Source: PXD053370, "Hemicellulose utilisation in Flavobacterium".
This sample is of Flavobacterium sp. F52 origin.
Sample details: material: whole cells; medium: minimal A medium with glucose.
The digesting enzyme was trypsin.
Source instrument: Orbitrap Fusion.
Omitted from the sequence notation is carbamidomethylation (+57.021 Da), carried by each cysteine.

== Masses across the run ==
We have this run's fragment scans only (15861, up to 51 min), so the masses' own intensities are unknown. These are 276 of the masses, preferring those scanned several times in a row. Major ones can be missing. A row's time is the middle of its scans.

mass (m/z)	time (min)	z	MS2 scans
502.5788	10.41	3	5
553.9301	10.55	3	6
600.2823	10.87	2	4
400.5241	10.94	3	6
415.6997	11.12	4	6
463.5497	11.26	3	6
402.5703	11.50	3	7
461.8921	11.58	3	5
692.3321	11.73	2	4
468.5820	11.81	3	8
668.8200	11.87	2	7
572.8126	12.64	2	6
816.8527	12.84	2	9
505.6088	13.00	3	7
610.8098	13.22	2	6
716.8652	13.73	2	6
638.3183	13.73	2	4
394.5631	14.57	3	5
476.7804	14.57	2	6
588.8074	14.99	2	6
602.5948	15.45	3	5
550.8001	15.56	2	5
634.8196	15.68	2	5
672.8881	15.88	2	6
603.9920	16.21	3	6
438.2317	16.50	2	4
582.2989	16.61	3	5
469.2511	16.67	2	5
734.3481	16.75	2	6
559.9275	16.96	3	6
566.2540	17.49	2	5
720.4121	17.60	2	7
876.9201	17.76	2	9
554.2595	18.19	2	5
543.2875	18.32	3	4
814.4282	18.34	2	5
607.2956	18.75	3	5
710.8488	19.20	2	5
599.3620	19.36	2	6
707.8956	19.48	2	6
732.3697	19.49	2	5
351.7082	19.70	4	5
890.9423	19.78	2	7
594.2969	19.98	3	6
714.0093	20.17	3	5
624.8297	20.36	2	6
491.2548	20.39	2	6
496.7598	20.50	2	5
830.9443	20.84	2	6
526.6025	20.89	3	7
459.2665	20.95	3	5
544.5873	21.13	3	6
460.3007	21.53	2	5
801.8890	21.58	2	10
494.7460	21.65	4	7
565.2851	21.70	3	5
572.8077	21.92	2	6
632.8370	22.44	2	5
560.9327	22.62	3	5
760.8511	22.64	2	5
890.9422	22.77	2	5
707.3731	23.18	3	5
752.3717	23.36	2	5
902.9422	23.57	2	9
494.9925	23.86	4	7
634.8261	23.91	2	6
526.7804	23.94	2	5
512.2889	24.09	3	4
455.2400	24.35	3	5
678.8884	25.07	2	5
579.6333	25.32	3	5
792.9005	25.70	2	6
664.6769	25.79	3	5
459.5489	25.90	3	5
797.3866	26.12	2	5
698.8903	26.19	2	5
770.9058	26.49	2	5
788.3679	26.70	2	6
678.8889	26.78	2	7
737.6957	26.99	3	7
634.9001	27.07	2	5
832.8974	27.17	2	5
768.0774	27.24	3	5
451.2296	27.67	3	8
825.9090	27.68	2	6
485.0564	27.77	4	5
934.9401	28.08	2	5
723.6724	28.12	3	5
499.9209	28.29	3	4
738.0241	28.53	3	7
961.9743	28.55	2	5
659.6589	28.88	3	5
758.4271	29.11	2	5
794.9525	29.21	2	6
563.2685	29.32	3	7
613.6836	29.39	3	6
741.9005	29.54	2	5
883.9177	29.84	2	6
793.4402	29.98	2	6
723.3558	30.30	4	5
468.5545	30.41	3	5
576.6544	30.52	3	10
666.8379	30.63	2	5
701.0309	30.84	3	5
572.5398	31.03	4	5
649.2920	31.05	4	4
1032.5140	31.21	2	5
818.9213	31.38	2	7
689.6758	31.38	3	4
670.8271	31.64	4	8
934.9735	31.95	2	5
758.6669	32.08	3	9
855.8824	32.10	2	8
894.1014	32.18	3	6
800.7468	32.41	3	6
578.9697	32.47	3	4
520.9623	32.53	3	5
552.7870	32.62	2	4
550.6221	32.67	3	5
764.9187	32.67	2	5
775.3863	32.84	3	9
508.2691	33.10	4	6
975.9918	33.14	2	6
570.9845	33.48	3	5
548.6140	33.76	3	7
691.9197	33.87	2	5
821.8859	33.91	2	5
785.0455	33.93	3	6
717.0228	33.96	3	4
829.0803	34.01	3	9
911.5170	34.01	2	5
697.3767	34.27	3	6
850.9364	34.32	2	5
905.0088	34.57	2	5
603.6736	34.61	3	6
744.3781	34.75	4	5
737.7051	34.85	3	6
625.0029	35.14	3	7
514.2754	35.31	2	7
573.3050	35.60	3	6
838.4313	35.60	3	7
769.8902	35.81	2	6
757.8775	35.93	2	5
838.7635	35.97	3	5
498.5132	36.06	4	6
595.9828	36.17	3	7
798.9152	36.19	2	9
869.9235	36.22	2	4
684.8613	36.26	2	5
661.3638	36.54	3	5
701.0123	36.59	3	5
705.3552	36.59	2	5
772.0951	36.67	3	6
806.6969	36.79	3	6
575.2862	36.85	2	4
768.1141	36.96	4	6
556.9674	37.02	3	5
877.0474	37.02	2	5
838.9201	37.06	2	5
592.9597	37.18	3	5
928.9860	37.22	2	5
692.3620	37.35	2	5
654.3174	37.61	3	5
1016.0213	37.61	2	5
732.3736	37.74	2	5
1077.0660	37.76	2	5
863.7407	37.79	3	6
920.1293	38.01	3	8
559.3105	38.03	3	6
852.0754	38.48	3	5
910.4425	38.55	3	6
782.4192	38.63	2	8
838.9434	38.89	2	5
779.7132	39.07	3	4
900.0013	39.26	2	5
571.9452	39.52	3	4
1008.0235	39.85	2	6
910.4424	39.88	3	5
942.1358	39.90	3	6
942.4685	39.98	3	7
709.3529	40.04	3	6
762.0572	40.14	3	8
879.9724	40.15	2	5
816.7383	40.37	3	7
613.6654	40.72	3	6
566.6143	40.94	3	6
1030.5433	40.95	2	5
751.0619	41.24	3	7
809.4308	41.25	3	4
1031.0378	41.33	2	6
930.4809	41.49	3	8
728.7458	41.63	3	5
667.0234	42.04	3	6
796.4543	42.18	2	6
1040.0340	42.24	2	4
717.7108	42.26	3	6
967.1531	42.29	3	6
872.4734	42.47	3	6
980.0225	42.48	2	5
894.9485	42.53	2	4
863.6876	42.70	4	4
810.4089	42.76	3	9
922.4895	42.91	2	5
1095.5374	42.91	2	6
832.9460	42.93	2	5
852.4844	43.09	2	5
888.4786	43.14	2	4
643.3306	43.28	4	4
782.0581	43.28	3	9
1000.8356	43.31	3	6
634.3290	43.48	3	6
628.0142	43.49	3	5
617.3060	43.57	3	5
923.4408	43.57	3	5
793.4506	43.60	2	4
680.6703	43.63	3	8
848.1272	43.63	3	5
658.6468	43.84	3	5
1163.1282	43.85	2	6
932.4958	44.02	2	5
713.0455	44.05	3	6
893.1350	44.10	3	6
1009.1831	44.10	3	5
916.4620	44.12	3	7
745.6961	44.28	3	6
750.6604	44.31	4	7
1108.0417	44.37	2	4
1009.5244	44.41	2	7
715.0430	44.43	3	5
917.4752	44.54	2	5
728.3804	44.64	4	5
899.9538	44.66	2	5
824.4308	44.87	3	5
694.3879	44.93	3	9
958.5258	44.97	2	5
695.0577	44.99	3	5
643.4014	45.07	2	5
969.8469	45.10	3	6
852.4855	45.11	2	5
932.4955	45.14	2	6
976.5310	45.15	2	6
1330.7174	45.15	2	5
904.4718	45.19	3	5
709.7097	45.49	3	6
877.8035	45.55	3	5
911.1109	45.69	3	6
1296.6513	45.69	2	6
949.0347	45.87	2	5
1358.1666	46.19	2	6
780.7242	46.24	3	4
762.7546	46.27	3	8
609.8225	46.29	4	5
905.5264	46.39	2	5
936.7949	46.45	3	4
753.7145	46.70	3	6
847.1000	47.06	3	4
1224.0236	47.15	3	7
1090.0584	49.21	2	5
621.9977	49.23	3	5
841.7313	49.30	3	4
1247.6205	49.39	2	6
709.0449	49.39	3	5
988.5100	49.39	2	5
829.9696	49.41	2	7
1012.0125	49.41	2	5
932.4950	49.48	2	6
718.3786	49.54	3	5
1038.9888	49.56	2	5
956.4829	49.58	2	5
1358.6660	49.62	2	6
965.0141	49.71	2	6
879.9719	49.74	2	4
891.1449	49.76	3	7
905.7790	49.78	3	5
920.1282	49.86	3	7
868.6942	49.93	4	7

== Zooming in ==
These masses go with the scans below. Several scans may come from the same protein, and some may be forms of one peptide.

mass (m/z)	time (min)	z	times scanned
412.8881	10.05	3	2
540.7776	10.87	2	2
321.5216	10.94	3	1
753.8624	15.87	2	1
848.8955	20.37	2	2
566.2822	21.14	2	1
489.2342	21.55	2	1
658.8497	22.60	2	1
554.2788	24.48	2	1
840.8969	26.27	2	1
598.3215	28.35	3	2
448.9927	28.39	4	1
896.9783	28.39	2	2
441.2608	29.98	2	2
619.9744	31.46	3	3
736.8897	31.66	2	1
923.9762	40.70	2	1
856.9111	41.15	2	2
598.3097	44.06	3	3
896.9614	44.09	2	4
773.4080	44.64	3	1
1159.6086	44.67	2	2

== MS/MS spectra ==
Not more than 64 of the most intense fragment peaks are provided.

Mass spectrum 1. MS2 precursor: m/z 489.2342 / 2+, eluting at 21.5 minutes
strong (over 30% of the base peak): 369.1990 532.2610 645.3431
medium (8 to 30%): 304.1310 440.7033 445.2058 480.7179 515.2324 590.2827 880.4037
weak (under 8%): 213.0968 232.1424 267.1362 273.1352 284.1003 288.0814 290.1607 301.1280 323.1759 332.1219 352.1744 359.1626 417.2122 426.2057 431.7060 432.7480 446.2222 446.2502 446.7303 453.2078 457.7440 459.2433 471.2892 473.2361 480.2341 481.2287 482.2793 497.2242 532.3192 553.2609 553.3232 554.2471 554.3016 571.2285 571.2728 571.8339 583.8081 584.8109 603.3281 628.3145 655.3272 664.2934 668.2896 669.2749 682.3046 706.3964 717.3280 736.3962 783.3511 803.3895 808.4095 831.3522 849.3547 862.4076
Peptide: LYFEDYK - 90%
Fragment ions:
480.2341: precursor-H2O++
480.7179: precursor-NH3++
553.2609: b4+
554.2471: y4+
668.2896: b5+
831.3522: b6+

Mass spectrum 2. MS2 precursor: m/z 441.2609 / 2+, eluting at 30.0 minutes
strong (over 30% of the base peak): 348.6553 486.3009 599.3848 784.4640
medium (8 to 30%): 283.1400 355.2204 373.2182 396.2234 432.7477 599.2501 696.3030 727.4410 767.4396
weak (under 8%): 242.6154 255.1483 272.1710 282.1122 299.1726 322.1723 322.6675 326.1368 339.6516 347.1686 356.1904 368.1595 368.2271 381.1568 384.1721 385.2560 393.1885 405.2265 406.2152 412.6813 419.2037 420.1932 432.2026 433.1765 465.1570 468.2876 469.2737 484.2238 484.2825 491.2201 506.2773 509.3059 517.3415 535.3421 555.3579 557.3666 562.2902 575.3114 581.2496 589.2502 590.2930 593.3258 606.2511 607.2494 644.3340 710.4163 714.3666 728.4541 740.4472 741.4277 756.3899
Peptide: PGQIITPR - 99%
Protein: DNA-directed RNA polymerase subunit beta' (rpoC, A0A444W0W1, Flavobacterium anhuiense)
Fragment ions:
272.1710: y2+
283.1400: b3+
299.1726: internal GQI
355.2204: y6-H2O++
356.1904: y3-NH3+
368.2271: a4+
373.2182: y3+
396.2234: b4+
432.7477: precursor-NH3++
468.2876: y4-H2O+
469.2737: y4-NH3+
486.3009: y4+
509.3059: b5+
593.3258: b6-NH3+
599.3848: y5+
710.4163: y6-NH3+
727.4410: y6+
767.4396: y7-NH3+
784.4640: y7+

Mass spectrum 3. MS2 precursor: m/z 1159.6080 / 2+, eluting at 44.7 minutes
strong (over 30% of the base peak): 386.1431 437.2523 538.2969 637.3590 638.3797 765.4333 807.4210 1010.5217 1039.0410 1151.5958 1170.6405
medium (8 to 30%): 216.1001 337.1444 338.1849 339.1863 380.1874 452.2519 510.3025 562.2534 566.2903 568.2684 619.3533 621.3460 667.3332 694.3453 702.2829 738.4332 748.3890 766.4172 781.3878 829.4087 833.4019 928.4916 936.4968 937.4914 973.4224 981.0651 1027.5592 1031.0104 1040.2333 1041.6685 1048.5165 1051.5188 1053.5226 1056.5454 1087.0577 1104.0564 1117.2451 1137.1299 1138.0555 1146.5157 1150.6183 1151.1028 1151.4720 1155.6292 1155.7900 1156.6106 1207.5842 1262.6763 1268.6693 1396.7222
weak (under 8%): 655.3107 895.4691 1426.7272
Peptide: IQGPAAVQQYLVNEIQEVYR - 99%
Protein: DNA-directed RNA polymerase subunit beta' (rpoC, A0A444W0W1, Flavobacterium anhuiense)
Fragment ions:
338.1849: y2+
437.2523: y3+
510.3025: a6+
538.2969: b6+
566.2903: y4+
619.3533: b7-H2O+
637.3590: b7+
694.3453: y5+
748.3890: b8-NH3+
765.4333: b8+
807.4210: y6+
936.4968: y7+
1010.5217: y17++
1039.0410: y18++
1056.5454: b10+
1150.6183: precursor-H2O++
1151.1028: precursor-NH3++
1262.6763: y10+

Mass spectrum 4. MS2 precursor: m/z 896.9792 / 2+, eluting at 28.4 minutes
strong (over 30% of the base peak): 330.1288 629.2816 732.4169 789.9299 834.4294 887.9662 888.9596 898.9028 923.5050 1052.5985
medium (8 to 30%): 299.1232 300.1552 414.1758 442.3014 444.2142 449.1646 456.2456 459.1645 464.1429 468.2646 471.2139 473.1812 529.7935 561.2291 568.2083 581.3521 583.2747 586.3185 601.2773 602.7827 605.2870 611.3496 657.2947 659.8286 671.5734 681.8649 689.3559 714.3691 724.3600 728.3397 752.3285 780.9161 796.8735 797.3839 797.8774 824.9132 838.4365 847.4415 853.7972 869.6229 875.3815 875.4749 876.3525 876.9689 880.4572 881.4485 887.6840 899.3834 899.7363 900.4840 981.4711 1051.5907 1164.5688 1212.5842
Peptide: VDDLEGLKENVIVGHR - 99%
Protein: DNA-directed RNA polymerase subunit beta' (rpoC, A0A444W0W1, Flavobacterium anhuiense)
Fragment ions:
300.1552: internal LEG
330.1288: b3+
456.2456: internal ENVI
468.2646: y4+
581.3521: y5+
601.2773: a6+
611.3496: y11++
629.2816: b6+
724.3600: b7-H2O+
732.4169: y13++
780.9161: y14-H2O++
789.9299: y14++
838.4365: y15-H2O++
847.4415: y15++
887.9662: precursor-H2O++
923.5050: y8+
981.4711: b9-H2O+
1051.5907: y9+

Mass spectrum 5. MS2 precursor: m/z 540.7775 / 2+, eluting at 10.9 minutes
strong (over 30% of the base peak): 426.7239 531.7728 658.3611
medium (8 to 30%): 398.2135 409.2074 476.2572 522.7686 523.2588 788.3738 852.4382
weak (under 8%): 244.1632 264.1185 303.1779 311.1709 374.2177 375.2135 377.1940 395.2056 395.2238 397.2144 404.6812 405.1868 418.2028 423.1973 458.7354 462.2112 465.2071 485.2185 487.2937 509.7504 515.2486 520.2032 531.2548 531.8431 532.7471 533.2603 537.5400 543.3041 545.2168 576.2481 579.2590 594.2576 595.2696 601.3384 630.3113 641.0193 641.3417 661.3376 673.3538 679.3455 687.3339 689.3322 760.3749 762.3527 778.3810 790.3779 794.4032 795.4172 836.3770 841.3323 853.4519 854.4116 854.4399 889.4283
Peptide: EVGHGNLAQR - 99%
Protein: Polyribonucleotide nucleotidyltransferase (pnp, A0AAC9CYT4, Flavobacterium anhuiense)
Fragment ions:
303.1779: y2+
398.2135: y7++
405.1868: b4-H2O+
423.1973: b4+
426.7239: y8++
462.2112: b5-H2O+
476.2572: y9++
487.2937: y4+
531.7728: precursor-H2O++
576.2481: b6-H2O+
594.2576: b6+
601.3384: y5+
658.3611: y6+
689.3322: b7-H2O+
760.3749: b8-H2O+
778.3810: b8+
795.4172: y7+
852.4382: y8+

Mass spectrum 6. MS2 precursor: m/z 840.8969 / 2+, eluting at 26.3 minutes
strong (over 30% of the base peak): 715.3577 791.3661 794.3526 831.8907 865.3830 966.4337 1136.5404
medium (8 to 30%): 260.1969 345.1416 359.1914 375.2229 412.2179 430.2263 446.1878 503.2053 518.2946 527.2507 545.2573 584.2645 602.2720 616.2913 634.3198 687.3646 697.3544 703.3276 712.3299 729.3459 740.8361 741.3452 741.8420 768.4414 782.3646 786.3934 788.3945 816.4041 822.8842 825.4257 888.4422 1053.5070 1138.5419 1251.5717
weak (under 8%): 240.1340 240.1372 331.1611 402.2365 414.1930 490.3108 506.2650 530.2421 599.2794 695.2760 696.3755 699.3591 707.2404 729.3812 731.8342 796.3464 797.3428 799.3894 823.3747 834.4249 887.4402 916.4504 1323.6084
Peptide: VTGTADGITACQMDIK - 99%
Protein: Polyribonucleotide nucleotidyltransferase (pnp, A0AAC9CYT4, Flavobacterium anhuiense)
Fragment ions:
240.1340: b3-H2O+
260.1969: y2+
331.1611: internal TGTA
345.1416: internal GTAD
359.1914: b4+
375.2229: y3+
402.2365: a5+
412.2179: b5-H2O+
430.2263: b5+
506.2650: y4+
527.2507: b6-H2O+
545.2573: b6+
584.2645: b7-H2O+
602.2720: b7+
634.3198: y5+
687.3646: a8+
697.3544: b8-H2O+
703.3276: y13-H2O++
712.3299: y13++
715.3577: b8+
731.8342: y14-H2O++
740.8361: y14++
782.3646: y15-H2O++
791.3661: y15++
794.3526: y6+
816.4041: b9+
831.8907: precursor-H2O++
865.3830: y7+
887.4402: b10+
966.4337: y8+
1136.5404: y10+
1251.5717: y11+

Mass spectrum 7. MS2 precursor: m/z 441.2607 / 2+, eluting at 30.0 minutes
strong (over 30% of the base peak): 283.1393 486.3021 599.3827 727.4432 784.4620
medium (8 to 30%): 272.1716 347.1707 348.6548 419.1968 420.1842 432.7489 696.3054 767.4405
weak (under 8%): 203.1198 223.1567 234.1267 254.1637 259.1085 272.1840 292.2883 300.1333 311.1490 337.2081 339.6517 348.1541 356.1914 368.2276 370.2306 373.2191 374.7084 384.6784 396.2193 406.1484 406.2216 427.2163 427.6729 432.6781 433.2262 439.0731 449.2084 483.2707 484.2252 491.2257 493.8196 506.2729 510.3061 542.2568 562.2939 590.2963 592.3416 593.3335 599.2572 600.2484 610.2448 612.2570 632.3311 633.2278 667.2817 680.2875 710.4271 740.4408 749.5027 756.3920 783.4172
Same precursor as scan 2 and at about the same time. Recurring here: that scan's b3+, b4+, y2+, y3+, y4+, y5+, y6+ and y7+.
Peptide: PGQIITPR - 99%
Protein: DNA-directed RNA polymerase subunit beta' (rpoC, A0A444W0W1, Flavobacterium anhuiense)
Fragment ions:
272.1716: y2+
283.1393: b3+
356.1914: y3-NH3+
368.2276: a4+
373.2191: y3+
396.2193: b4+
432.7489: precursor-NH3++
486.3021: y4+
592.3416: b6-H2O+
593.3335: b6-NH3+
599.3827: y5+
710.4271: y6-NH3+
727.4432: y6+
767.4405: y7-NH3+
784.4620: y7+

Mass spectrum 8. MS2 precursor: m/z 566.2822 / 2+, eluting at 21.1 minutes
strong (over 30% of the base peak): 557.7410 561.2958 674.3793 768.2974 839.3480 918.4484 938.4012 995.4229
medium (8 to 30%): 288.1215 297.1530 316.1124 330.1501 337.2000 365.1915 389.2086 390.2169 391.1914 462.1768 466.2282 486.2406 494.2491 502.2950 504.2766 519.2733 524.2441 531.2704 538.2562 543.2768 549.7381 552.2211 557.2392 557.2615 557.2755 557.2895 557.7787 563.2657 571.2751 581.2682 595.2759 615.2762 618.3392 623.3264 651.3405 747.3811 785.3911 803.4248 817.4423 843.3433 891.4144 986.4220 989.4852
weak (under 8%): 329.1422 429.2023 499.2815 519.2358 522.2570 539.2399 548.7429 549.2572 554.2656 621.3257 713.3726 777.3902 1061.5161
Peptide: AAADELGISER - 99%
Protein: Sigma-54 dependent transcription regulator (NU08_1368, A0A444W1F0, Flavobacterium anhuiense)
Fragment ions:
316.1124: internal ADE
329.1422: b4+
391.1914: y3+
486.2406: y9-H2O++
504.2766: y4+
522.2570: y10-NH3++
543.2768: a6+
557.2755: precursor-H2O++
561.2958: y5+
571.2751: b6+
674.3793: y6+
803.4248: y7+
918.4484: y8+
989.4852: y9+

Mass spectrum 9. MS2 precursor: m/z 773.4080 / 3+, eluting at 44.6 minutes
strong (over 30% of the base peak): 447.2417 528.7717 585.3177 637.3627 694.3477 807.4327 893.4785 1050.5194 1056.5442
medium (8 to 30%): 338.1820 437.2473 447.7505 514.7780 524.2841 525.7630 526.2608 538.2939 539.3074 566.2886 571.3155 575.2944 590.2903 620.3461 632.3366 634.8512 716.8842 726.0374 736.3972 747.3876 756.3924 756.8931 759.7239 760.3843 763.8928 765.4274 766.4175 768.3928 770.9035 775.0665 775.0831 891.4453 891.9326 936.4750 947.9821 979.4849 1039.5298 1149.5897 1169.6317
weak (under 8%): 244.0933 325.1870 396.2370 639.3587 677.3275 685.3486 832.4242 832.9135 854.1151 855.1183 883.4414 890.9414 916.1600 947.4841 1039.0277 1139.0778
Same neutral mass as scan 3, in a different charge state and at about the same time. Recurring here: scan 3's b8+, b10+, y2+, y3+, y4+, y5+, y6+ and y18++.
Peptide: IQGPAAVQQYLVNEIQEVYR - 99%
Protein: DNA-directed RNA polymerase subunit beta' (rpoC, A0A444W0W1, Flavobacterium anhuiense)
Fragment ions:
244.0933: internal NE
338.1820: y2+
437.2473: y3+
525.7630: y8++
526.2608: y8++ iso1
538.2939: b6+
566.2886: y4+
575.2944: y9++
620.3461: b7-NH3+
637.3627: b7+
677.3275: y5-NH3+
694.3477: y5+
765.4274: b8+
768.3928: y12-H2O++
807.4327: y6+
832.4242: y13-H2O++
832.9135: y13-NH3++
893.4785: b9+
936.4750: y7+
1039.0277: y18++
1039.5298: b10-NH3+
1050.5194: y8+
1056.5442: b10+
1149.5897: y9+
1169.6317: b11+

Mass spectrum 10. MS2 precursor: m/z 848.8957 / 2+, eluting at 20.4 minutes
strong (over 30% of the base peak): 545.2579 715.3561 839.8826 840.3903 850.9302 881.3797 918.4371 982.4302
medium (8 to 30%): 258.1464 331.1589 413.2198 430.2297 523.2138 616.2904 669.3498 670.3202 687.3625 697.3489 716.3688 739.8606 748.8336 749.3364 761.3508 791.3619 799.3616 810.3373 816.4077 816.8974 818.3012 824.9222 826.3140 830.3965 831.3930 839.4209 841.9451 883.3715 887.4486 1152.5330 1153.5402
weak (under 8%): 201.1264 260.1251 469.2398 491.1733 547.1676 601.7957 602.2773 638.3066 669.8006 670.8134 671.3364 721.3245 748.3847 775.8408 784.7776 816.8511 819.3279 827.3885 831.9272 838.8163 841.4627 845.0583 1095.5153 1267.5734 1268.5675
Against scan 6, this peptide measures about 16.00 Da heavier. Recurring here: that scan's b5+, b6+, b7+, b8+, b9+ and b10+. Shifted by that mass: scan 6's y6+ to 810.3373, y7+ to 881.3797, y8+ to 982.4302, y10+ to 1152.5330, y11+ to 1267.5734.
Peptide: VTGTADGITACQM[Oxidation]DIK - 99%
Protein: Polyribonucleotide nucleotidyltransferase (pnp, A0AAC9CYT4, Flavobacterium anhuiense)
Fragment ions:
201.1264: b2+
258.1464: b3+
260.1251: internal TGT
331.1589: internal TGTA
430.2297: b5+
545.2579: b6+
602.2773: b7+
669.8006: y12++
687.3625: a8+
697.3489: b8-H2O+
715.3561: b8+
748.8336: y14++
749.3364: y14++ iso1
799.3616: y15++
810.3373: y6+
816.4077: b9+
816.8974: precursor-CH4SO++
839.8826: precursor-H2O++
840.3903: precursor-NH3++
881.3797: y7+
887.4486: b10+
918.4371: y8-CH4SO+
982.4302: y8+
1095.5153: y9+
1152.5330: y10+
1153.5402: y10+ iso1
1267.5734: y11+
1268.5675: y11+ iso1

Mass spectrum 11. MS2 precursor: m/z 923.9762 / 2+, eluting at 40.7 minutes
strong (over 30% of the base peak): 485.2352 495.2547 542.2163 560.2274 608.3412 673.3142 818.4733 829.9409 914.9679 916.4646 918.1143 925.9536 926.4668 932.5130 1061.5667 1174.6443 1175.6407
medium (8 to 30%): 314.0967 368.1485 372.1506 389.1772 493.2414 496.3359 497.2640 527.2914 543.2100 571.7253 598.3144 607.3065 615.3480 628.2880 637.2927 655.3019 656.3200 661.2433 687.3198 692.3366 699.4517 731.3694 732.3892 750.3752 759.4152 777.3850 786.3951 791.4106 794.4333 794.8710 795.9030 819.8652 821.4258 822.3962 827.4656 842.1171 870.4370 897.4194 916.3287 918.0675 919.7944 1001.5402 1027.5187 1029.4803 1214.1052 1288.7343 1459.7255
Peptide: STAGGGEIIENPILSNFK - 99%
Protein: DNA-directed RNA polymerase subunit beta' (rpoC, A0A444W0W1, Flavobacterium anhuiense)
Fragment ions:
495.2547: y4+
542.2163: b7-H2O+
560.2274: b7+
608.3412: y5+
655.3019: b8-H2O+
673.3142: b8+
786.3951: b9+
794.4333: y15++
818.4733: y7+
821.4258: y16-NH3++
829.9409: y16++
897.4194: b10-H2O+
914.9679: precursor-H2O++
932.5130: y8+
1029.4803: b11+
1061.5667: y9+
1174.6443: y10+
1175.6407: y10+ iso1

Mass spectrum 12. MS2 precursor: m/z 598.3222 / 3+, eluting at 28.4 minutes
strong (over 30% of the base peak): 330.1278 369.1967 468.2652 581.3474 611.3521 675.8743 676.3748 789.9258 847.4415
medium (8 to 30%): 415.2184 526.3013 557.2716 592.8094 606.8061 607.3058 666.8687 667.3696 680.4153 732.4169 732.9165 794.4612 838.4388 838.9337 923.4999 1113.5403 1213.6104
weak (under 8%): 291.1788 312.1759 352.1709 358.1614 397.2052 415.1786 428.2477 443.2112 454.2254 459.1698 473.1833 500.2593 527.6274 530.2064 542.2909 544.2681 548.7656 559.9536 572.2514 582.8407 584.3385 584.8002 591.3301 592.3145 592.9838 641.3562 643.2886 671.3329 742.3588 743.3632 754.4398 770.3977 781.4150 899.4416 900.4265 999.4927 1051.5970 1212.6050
The same neutral mass as scan 4, at another charge and at about the same time. The peaks in common include scan 4's y4+, y5+, y8+, y9+, y11++, y13++, y14++ and y15++.
Peptide: VDDLEGLKENVIVGHR - 99%
Protein: DNA-directed RNA polymerase subunit beta' (rpoC, A0A444W0W1, Flavobacterium anhuiense)
Fragment ions:
291.1788: y5++
312.1759: y2+
330.1278: b3+
352.1709: y3-NH3+
358.1614: internal DLE
369.1967: y3+
415.1786: internal DLEG
415.2184: a4+
428.2477: internal EGLK
443.2112: b4+
468.2652: y4+
473.1833: internal DDLE
526.3013: y9++
557.2716: b10++
572.2514: b5+
581.3474: y5+
582.8407: y10++
592.3145: precursor-H2O+++
606.8061: b11++
607.3058: b11++ iso1
611.3521: y11++
666.8687: y12-H2O++
667.3696: y12-H2O++ iso1
675.8743: y12++
676.3748: y12++ iso1
680.4153: y6+
732.4169: y13++
732.9165: y13++ iso1
742.3588: b7+
781.4150: y14-NH3++
789.9258: y14++
794.4612: y7+
838.4388: y15-H2O++
838.9337: y15-NH3++
847.4415: y15++
923.4999: y8+
999.4927: b9+
1051.5970: y9+
1113.5403: b10+
1212.6050: b11+
1213.6104: b11+ iso1

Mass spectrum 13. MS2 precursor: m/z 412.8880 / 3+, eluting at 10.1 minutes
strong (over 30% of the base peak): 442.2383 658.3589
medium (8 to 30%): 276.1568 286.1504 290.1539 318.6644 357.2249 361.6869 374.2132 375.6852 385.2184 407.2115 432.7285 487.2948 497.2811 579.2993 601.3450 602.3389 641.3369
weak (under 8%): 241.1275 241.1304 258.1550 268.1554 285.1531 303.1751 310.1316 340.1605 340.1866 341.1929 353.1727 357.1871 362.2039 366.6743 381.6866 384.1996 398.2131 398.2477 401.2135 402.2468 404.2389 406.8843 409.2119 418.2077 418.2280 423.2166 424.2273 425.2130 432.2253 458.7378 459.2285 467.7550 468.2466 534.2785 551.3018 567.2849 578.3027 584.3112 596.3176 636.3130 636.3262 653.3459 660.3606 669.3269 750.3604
Relative to scan 5, this peptide measures about 156.10 Da heavier. The peaks in common include that scan's y2+, y4+, y5+, y6+ and y7++. Moved by the same mass: scan 5's b4+ to 579.2993 (b5+ here), b6+ to 750.3604 (b7+ here).
Peptide: REVGHGNLAQR - 99%
Protein: Polyribonucleotide nucleotidyltransferase (pnp, A0AAC9CYT4, Flavobacterium anhuiense)
Fragment ions:
258.1550: a2+
285.1531: internal GNL
286.1504: b2+
290.1539: b5++
303.1751: y2+
318.6644: b6++
357.1871: y3-NH3+
357.2249: a3+
366.6743: b7-H2O++
374.2132: y3+
375.6852: b7++
385.2184: b3+
398.2131: y7++
406.8843: precursor-H2O+++
407.2115: precursor-NH3+++
418.2077: y8-NH3++
423.2166: b8-H2O++
424.2273: b4-H2O+
425.2130: b4-NH3+
432.2253: b8++
442.2383: b4+
458.7378: b9-H2O++
459.2285: b9-NH3++
467.7550: b9++
487.2948: y4+
551.3018: a5+
579.2993: b5+
584.3112: y5-NH3+
601.3450: y5+
636.3262: b6+
641.3369: y6-NH3+
658.3589: y6+
750.3604: b7+

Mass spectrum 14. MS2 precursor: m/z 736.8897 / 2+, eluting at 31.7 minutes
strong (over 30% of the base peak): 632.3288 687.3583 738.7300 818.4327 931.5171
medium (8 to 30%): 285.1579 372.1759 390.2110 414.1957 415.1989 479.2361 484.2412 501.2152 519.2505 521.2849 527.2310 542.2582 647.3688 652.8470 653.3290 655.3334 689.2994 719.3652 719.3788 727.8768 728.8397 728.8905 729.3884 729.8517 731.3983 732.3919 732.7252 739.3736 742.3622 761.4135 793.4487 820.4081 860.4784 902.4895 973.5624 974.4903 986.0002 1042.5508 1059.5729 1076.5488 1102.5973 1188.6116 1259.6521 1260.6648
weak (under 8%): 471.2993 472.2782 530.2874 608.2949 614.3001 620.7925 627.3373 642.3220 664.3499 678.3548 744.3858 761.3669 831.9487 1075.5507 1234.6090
Peptide: NVAEQISVLETNR - 99%
Protein: Sigma-54 dependent transcription regulator (NU08_1368, A0A444W1F0, Flavobacterium anhuiense)
Fragment ions:
285.1579: b3+
390.2110: y3+
414.1957: b4+
519.2505: y4+
521.2849: y9-H2O++
530.2874: y9++
542.2582: b5+
632.3288: y5+
655.3334: b6+
727.8768: precursor-H2O++
731.3983: y6+
742.3622: b7+
818.4327: y7+
931.5171: y8+
1042.5508: y9-NH3+
1059.5729: y9+
1188.6116: y10+
1259.6521: y11+
1260.6648: y11+ iso1

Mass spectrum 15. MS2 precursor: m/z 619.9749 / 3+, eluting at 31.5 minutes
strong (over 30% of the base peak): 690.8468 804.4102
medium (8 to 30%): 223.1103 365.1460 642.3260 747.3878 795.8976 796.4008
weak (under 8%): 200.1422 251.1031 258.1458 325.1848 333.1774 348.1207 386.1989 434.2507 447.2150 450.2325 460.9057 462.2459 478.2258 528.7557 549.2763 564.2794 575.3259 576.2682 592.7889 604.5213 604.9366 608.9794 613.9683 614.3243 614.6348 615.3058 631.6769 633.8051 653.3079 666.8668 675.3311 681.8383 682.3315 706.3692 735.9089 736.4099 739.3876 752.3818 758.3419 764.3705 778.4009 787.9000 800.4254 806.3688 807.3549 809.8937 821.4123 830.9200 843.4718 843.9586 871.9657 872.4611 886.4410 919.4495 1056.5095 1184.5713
Peptide: SYNLPVGAHLMVENGEK - 99%
Protein: DNA-directed RNA polymerase subunit beta' (rpoC, A0A444W0W1, Flavobacterium anhuiense)
Fragment ions:
223.1103: a2+
251.1031: b2+
258.1458: y2-H2O+
325.1848: internal NLP
333.1774: y3+
348.1207: b3-NH3+
365.1460: b3+
447.2150: y4+
450.2325: a4+
462.2459: internal PVGAH
478.2258: b4+
528.7557: y9++
564.2794: y10++
575.3259: internal PVGAHL
576.2682: y5+
592.7889: y11++
613.9683: precursor-H2O+++
633.8051: y12-NH3++
642.3260: y12++
675.3311: y6+
681.8383: y13-H2O++
682.3315: y13-NH3++
690.8468: y13++
706.3692: b13++
747.3878: y14++
795.8976: y15-NH3++
796.4008: y15-NH3++ iso1
804.4102: y15++
806.3688: y7+
919.4495: y8+
1056.5095: y9+
1184.5713: y11+

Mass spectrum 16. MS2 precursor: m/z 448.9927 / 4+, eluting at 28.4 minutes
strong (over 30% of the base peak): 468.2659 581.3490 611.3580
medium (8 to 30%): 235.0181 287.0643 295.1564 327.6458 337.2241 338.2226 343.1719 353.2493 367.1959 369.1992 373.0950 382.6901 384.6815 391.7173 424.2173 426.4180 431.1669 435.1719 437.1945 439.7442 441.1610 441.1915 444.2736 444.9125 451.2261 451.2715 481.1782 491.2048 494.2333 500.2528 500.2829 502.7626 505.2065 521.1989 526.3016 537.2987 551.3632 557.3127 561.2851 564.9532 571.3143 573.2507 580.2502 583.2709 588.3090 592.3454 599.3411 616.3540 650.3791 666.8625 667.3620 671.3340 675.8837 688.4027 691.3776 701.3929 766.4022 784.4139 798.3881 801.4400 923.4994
The same neutral mass as scan 4, in a different charge state and at about the same time. The peaks in common include that scan's y4+, y5+, y8+ and y11++.
Peptide: VDDLEGLKENVIVGHR - 99%
Protein: DNA-directed RNA polymerase subunit beta' (rpoC, A0A444W0W1, Flavobacterium anhuiense)
Fragment ions:
369.1992: y3+
468.2659: y4+
500.2528: b9++
526.3016: y9++
581.3490: y5+
611.3580: y11++
666.8625: y12-H2O++
667.3620: y12-NH3++
675.8837: y12++
923.4994: y8+

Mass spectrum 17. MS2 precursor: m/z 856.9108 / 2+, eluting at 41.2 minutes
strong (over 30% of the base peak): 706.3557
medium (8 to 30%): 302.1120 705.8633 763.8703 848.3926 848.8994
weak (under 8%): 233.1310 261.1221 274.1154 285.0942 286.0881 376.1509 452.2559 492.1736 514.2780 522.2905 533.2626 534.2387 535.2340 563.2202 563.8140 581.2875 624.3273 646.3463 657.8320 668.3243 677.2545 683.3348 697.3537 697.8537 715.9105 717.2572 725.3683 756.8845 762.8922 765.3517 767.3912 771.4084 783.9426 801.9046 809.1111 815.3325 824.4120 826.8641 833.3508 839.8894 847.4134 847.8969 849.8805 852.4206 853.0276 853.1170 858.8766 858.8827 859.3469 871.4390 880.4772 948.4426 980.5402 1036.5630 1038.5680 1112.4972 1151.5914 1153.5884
Peptide: WDPYN[Deamidated]GVIVSEFTGK - 99%
Protein: DNA-directed RNA polymerase subunit beta' (rpoC, A0A444W0W1, Flavobacterium anhuiense)
Fragment ions:
261.1221: internal PY
274.1154: a2+
302.1120: b2+
376.1509: internal DPY
581.2875: y5+
657.8320: y12++
668.3243: y6+
677.2545: b5+
697.3537: y13-H2O++
697.8537: y13-H2O++ iso1
706.3557: y13++
717.2572: b6-NH3+
763.8703: y14++
767.3912: y7+
815.3325: b7-H2O+
833.3508: b7+
847.8969: precursor-H2O++
848.3926: precursor-NH3++
848.8994: precursor-NH3++ iso1
880.4772: y8+
1036.5630: y10+
1151.5914: y11+

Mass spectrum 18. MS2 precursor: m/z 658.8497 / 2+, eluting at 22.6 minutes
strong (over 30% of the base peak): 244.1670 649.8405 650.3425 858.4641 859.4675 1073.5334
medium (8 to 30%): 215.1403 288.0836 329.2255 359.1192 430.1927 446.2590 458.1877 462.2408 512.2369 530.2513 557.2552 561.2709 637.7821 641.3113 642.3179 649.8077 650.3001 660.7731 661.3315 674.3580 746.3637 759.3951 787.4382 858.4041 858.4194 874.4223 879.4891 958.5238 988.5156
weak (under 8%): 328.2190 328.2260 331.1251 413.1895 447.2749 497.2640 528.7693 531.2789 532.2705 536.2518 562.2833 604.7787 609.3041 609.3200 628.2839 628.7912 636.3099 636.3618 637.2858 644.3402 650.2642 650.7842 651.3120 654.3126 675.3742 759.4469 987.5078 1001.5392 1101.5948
Peptide: QRFEIIGNDPK - 98%
Protein: Sigma-54 dependent transcription regulator (NU08_1368, A0A444W1F0, Flavobacterium anhuiense)
Fragment ions:
244.1670: y2+
512.2369: y5-H2O+
528.7693: b9-NH3++
530.2513: y5+
561.2709: b4+
649.8405: precursor-H2O++
650.3425: precursor-NH3++
674.3580: b5+
759.4469: a6+
787.4382: b6+
958.5238: b8+
1073.5334: b9+

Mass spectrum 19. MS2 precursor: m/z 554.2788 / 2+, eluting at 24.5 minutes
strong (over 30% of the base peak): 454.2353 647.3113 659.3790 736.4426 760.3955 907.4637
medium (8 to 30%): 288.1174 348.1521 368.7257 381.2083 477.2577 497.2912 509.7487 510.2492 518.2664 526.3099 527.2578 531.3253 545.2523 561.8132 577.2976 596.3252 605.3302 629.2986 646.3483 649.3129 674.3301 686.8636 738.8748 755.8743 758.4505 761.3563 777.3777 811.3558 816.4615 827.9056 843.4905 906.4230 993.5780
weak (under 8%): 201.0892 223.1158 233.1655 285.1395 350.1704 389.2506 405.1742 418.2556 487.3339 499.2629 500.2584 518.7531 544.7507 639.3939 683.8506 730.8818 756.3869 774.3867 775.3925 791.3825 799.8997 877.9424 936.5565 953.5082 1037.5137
Peptide: AEFLEHFSK - 90%
Fragment ions:
201.0892: b2+
348.1521: b3+
381.2083: y3+
454.2353: y7++
500.2584: y4-H2O+
509.7487: y8-H2O++
510.2492: y8-NH3++
518.2664: y4+
518.7531: y8++
527.2578: internal FLEH
629.2986: y5-H2O+
647.3113: y5+
760.3955: y6+
907.4637: y7+

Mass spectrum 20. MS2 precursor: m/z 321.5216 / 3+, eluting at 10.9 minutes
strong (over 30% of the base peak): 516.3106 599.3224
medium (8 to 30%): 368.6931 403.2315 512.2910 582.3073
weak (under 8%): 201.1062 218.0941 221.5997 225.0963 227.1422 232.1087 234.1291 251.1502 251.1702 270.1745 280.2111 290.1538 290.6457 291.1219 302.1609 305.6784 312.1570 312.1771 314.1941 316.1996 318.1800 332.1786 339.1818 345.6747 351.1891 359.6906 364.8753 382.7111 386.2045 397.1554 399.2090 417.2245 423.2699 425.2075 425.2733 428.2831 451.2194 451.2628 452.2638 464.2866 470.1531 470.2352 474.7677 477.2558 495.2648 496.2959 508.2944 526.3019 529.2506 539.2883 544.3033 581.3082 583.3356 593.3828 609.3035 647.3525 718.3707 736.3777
Peptide: IIHSLSHR - 99%
Protein: Sigma-54 dependent transcription regulator (NU08_1368, A0A444W1F0, Flavobacterium anhuiense)
Fragment ions:
225.0963: internal HS
251.1502: internal IH
312.1771: y2+
359.6906: y6-H2O++
368.6931: y6++
399.2090: y3+
423.2699: a4+
451.2628: b4+
495.2648: y4-NH3+
512.2910: y4+
581.3082: y5-H2O+
599.3224: y5+
718.3707: y6-H2O+
736.3777: y6+

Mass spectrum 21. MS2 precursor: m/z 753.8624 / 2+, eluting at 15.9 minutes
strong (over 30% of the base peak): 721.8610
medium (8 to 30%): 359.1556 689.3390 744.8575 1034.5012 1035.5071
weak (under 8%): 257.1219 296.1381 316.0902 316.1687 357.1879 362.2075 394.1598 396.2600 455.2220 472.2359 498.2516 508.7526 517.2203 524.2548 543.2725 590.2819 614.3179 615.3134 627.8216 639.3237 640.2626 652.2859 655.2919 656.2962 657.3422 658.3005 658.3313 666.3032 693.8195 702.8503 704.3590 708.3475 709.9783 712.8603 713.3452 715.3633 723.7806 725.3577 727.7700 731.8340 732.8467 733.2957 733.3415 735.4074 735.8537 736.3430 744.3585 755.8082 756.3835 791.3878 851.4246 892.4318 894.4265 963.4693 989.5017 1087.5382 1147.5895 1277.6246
Peptide: EARPSDSEVLTM[Oxidation]R - 90%
Protein: Polyribonucleotide nucleotidyltransferase (pnp, A0AAC9CYT4, Flavobacterium anhuiense)
Fragment ions:
357.1879: b3+
524.2548: b5-NH3+
656.2962: b6+
657.3422: y12-CH4SO++
658.3005: b12-NH3++
689.3390: y12++
721.8610: precursor-CH4SO++
744.8575: precursor-H2O++
851.4246: y7+

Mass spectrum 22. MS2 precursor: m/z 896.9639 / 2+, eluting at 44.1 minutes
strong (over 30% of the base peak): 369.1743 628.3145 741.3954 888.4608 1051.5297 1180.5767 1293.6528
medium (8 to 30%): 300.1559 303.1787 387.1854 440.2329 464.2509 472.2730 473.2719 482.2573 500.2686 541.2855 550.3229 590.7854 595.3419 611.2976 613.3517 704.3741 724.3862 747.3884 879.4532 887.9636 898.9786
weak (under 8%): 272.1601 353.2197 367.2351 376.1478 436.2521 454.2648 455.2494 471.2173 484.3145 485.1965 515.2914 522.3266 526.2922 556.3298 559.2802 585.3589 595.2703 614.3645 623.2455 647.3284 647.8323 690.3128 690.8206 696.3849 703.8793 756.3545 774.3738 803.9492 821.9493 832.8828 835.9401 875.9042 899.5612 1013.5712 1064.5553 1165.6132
Peptide: EGLSILEYFISTHGAR - 99%
Protein: DNA-directed RNA polymerase subunit beta' (rpoC, A0A444W0W1, Flavobacterium anhuiense)
Fragment ions:
272.1601: a3+
300.1559: b3+
303.1787: y3+
369.1743: b4-H2O+
387.1854: b4+
440.2329: y4+
472.2730: a5+
482.2573: b5-H2O+
500.2686: b5+
541.2855: y5+
585.3589: a6+
590.7854: y10++
595.3419: b6-H2O+
611.2976: y6-NH3+
613.3517: b6+
628.3145: y6+
647.3284: y11++
647.8323: y11++ iso1
703.8793: y12++
724.3862: b7-H2O+
741.3954: y7+
747.3884: y13++
887.9636: precursor-H2O++
888.4608: y8+
1051.5297: y9+
1165.6132: b10+
1180.5767: y10+
1293.6528: y11+

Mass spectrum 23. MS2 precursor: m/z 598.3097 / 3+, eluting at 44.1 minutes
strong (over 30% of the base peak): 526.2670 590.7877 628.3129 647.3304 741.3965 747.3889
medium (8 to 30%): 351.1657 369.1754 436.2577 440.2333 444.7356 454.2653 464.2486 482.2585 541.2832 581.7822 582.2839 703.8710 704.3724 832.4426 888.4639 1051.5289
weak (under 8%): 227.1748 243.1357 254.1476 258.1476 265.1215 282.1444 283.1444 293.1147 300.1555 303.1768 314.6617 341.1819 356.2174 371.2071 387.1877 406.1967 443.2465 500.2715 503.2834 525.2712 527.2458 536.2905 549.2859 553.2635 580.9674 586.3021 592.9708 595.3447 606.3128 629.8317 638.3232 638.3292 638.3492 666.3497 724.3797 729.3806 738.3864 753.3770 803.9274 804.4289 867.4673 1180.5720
Same neutral mass as scan 22, in a different charge state and at about the same time. Shared peaks include that scan's y7+, y8+, y9+, y10+, y10++, y11++, y12++ and y13++.
Peptide: EGLSILEYFISTHGAR - 99%
Protein: DNA-directed RNA polymerase subunit beta' (rpoC, A0A444W0W1, Flavobacterium anhuiense)
Fragment ions:
227.1748: internal IL
282.1444: b3-H2O+
293.1147: internal EY
300.1555: b3+
303.1768: y3+
314.6617: y6++
356.2174: internal ILE
369.1754: b4-H2O+
371.2071: y7++
387.1877: b4+
406.1967: internal LEY
440.2333: y4+
443.2465: internal SILE
444.7356: y8++
482.2585: b5-H2O+
500.2715: b5+
526.2670: y9++
536.2905: y14+++
541.2832: y5+
553.2635: internal LEYF
581.7822: y10-H2O++
582.2839: y10-NH3++
590.7877: y10++
595.3447: b6-H2O+
628.3129: y6+
638.3292: y11-H2O++
647.3304: y11++
703.8710: y12++
704.3724: y12++ iso1
724.3797: b7-H2O+
738.3864: y13-H2O++
741.3965: y7+
747.3889: y13++
803.9274: y14++
804.4289: y14++ iso1
832.4426: y15++
888.4639: y8+
1051.5289: y9+
1180.5720: y10+

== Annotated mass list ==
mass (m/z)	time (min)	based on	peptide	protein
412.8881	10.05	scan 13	REVGHGNLAQR	pnp
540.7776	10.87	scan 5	EVGHGNLAQR	pnp
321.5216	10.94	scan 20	IIHSLSHR	Sigma-54 dependent transcription regulator (A0A444W1F0)
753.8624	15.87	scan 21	EARPSDSEVLTM[Oxidation]R	pnp
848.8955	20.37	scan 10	VTGTADGITACQM[Oxidation]DIK	pnp
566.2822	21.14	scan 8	AAADELGISER	Sigma-54 dependent transcription regulator (A0A444W1F0)
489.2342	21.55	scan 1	LYFEDYK	-
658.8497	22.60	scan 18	QRFEIIGNDPK	Sigma-54 dependent transcription regulator (A0A444W1F0)
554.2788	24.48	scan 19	AEFLEHFSK	-
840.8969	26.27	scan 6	VTGTADGITACQMDIK	pnp
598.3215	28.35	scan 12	VDDLEGLKENVIVGHR	rpoC
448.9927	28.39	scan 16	VDDLEGLKENVIVGHR	rpoC
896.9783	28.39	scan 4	VDDLEGLKENVIVGHR	rpoC
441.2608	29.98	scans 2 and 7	PGQIITPR	rpoC
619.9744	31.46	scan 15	SYNLPVGAHLMVENGEK	rpoC
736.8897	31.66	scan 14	NVAEQISVLETNR	Sigma-54 dependent transcription regulator (A0A444W1F0)
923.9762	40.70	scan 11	STAGGGEIIENPILSNFK	rpoC
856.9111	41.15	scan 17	WDPYN[Deamidated]GVIVSEFTGK	rpoC
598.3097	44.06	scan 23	EGLSILEYFISTHGAR	rpoC
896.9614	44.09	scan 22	EGLSILEYFISTHGAR	rpoC
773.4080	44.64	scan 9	IQGPAAVQQYLVNEIQEVYR	rpoC
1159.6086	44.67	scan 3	IQGPAAVQQYLVNEIQEVYR	rpoC

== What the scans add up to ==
- Scans 2, 3, 4, 7, 9, 11, 12, 15, 16, 17, 22 and 23: 7 peptides of DNA-directed RNA polymerase subunit beta' (rpoC, A0A444W0W1, Flavobacterium anhuiense). These scans cover residues 783-816, 1061-1075, 1126-1142, 1250-1269, 1336-1343 and 1409-1424 of its 1457 residues.
- Scans 5, 6, 10, 13 and 21: 4 peptides of Polyribonucleotide nucleotidyltransferase (pnp, A0AAC9CYT4, Flavobacterium anhuiense). These scans cover residues 83-95, 406-416 and 500-515 of its 714 residues.
- Scans 8, 14, 18 and 20: 4 peptides of Sigma-54 dependent transcription regulator (NU08_1368, A0A444W1F0, Flavobacterium anhuiense). These scans cover residues 22-32, 66-73, 248-260 and 411-421 of its 432 residues.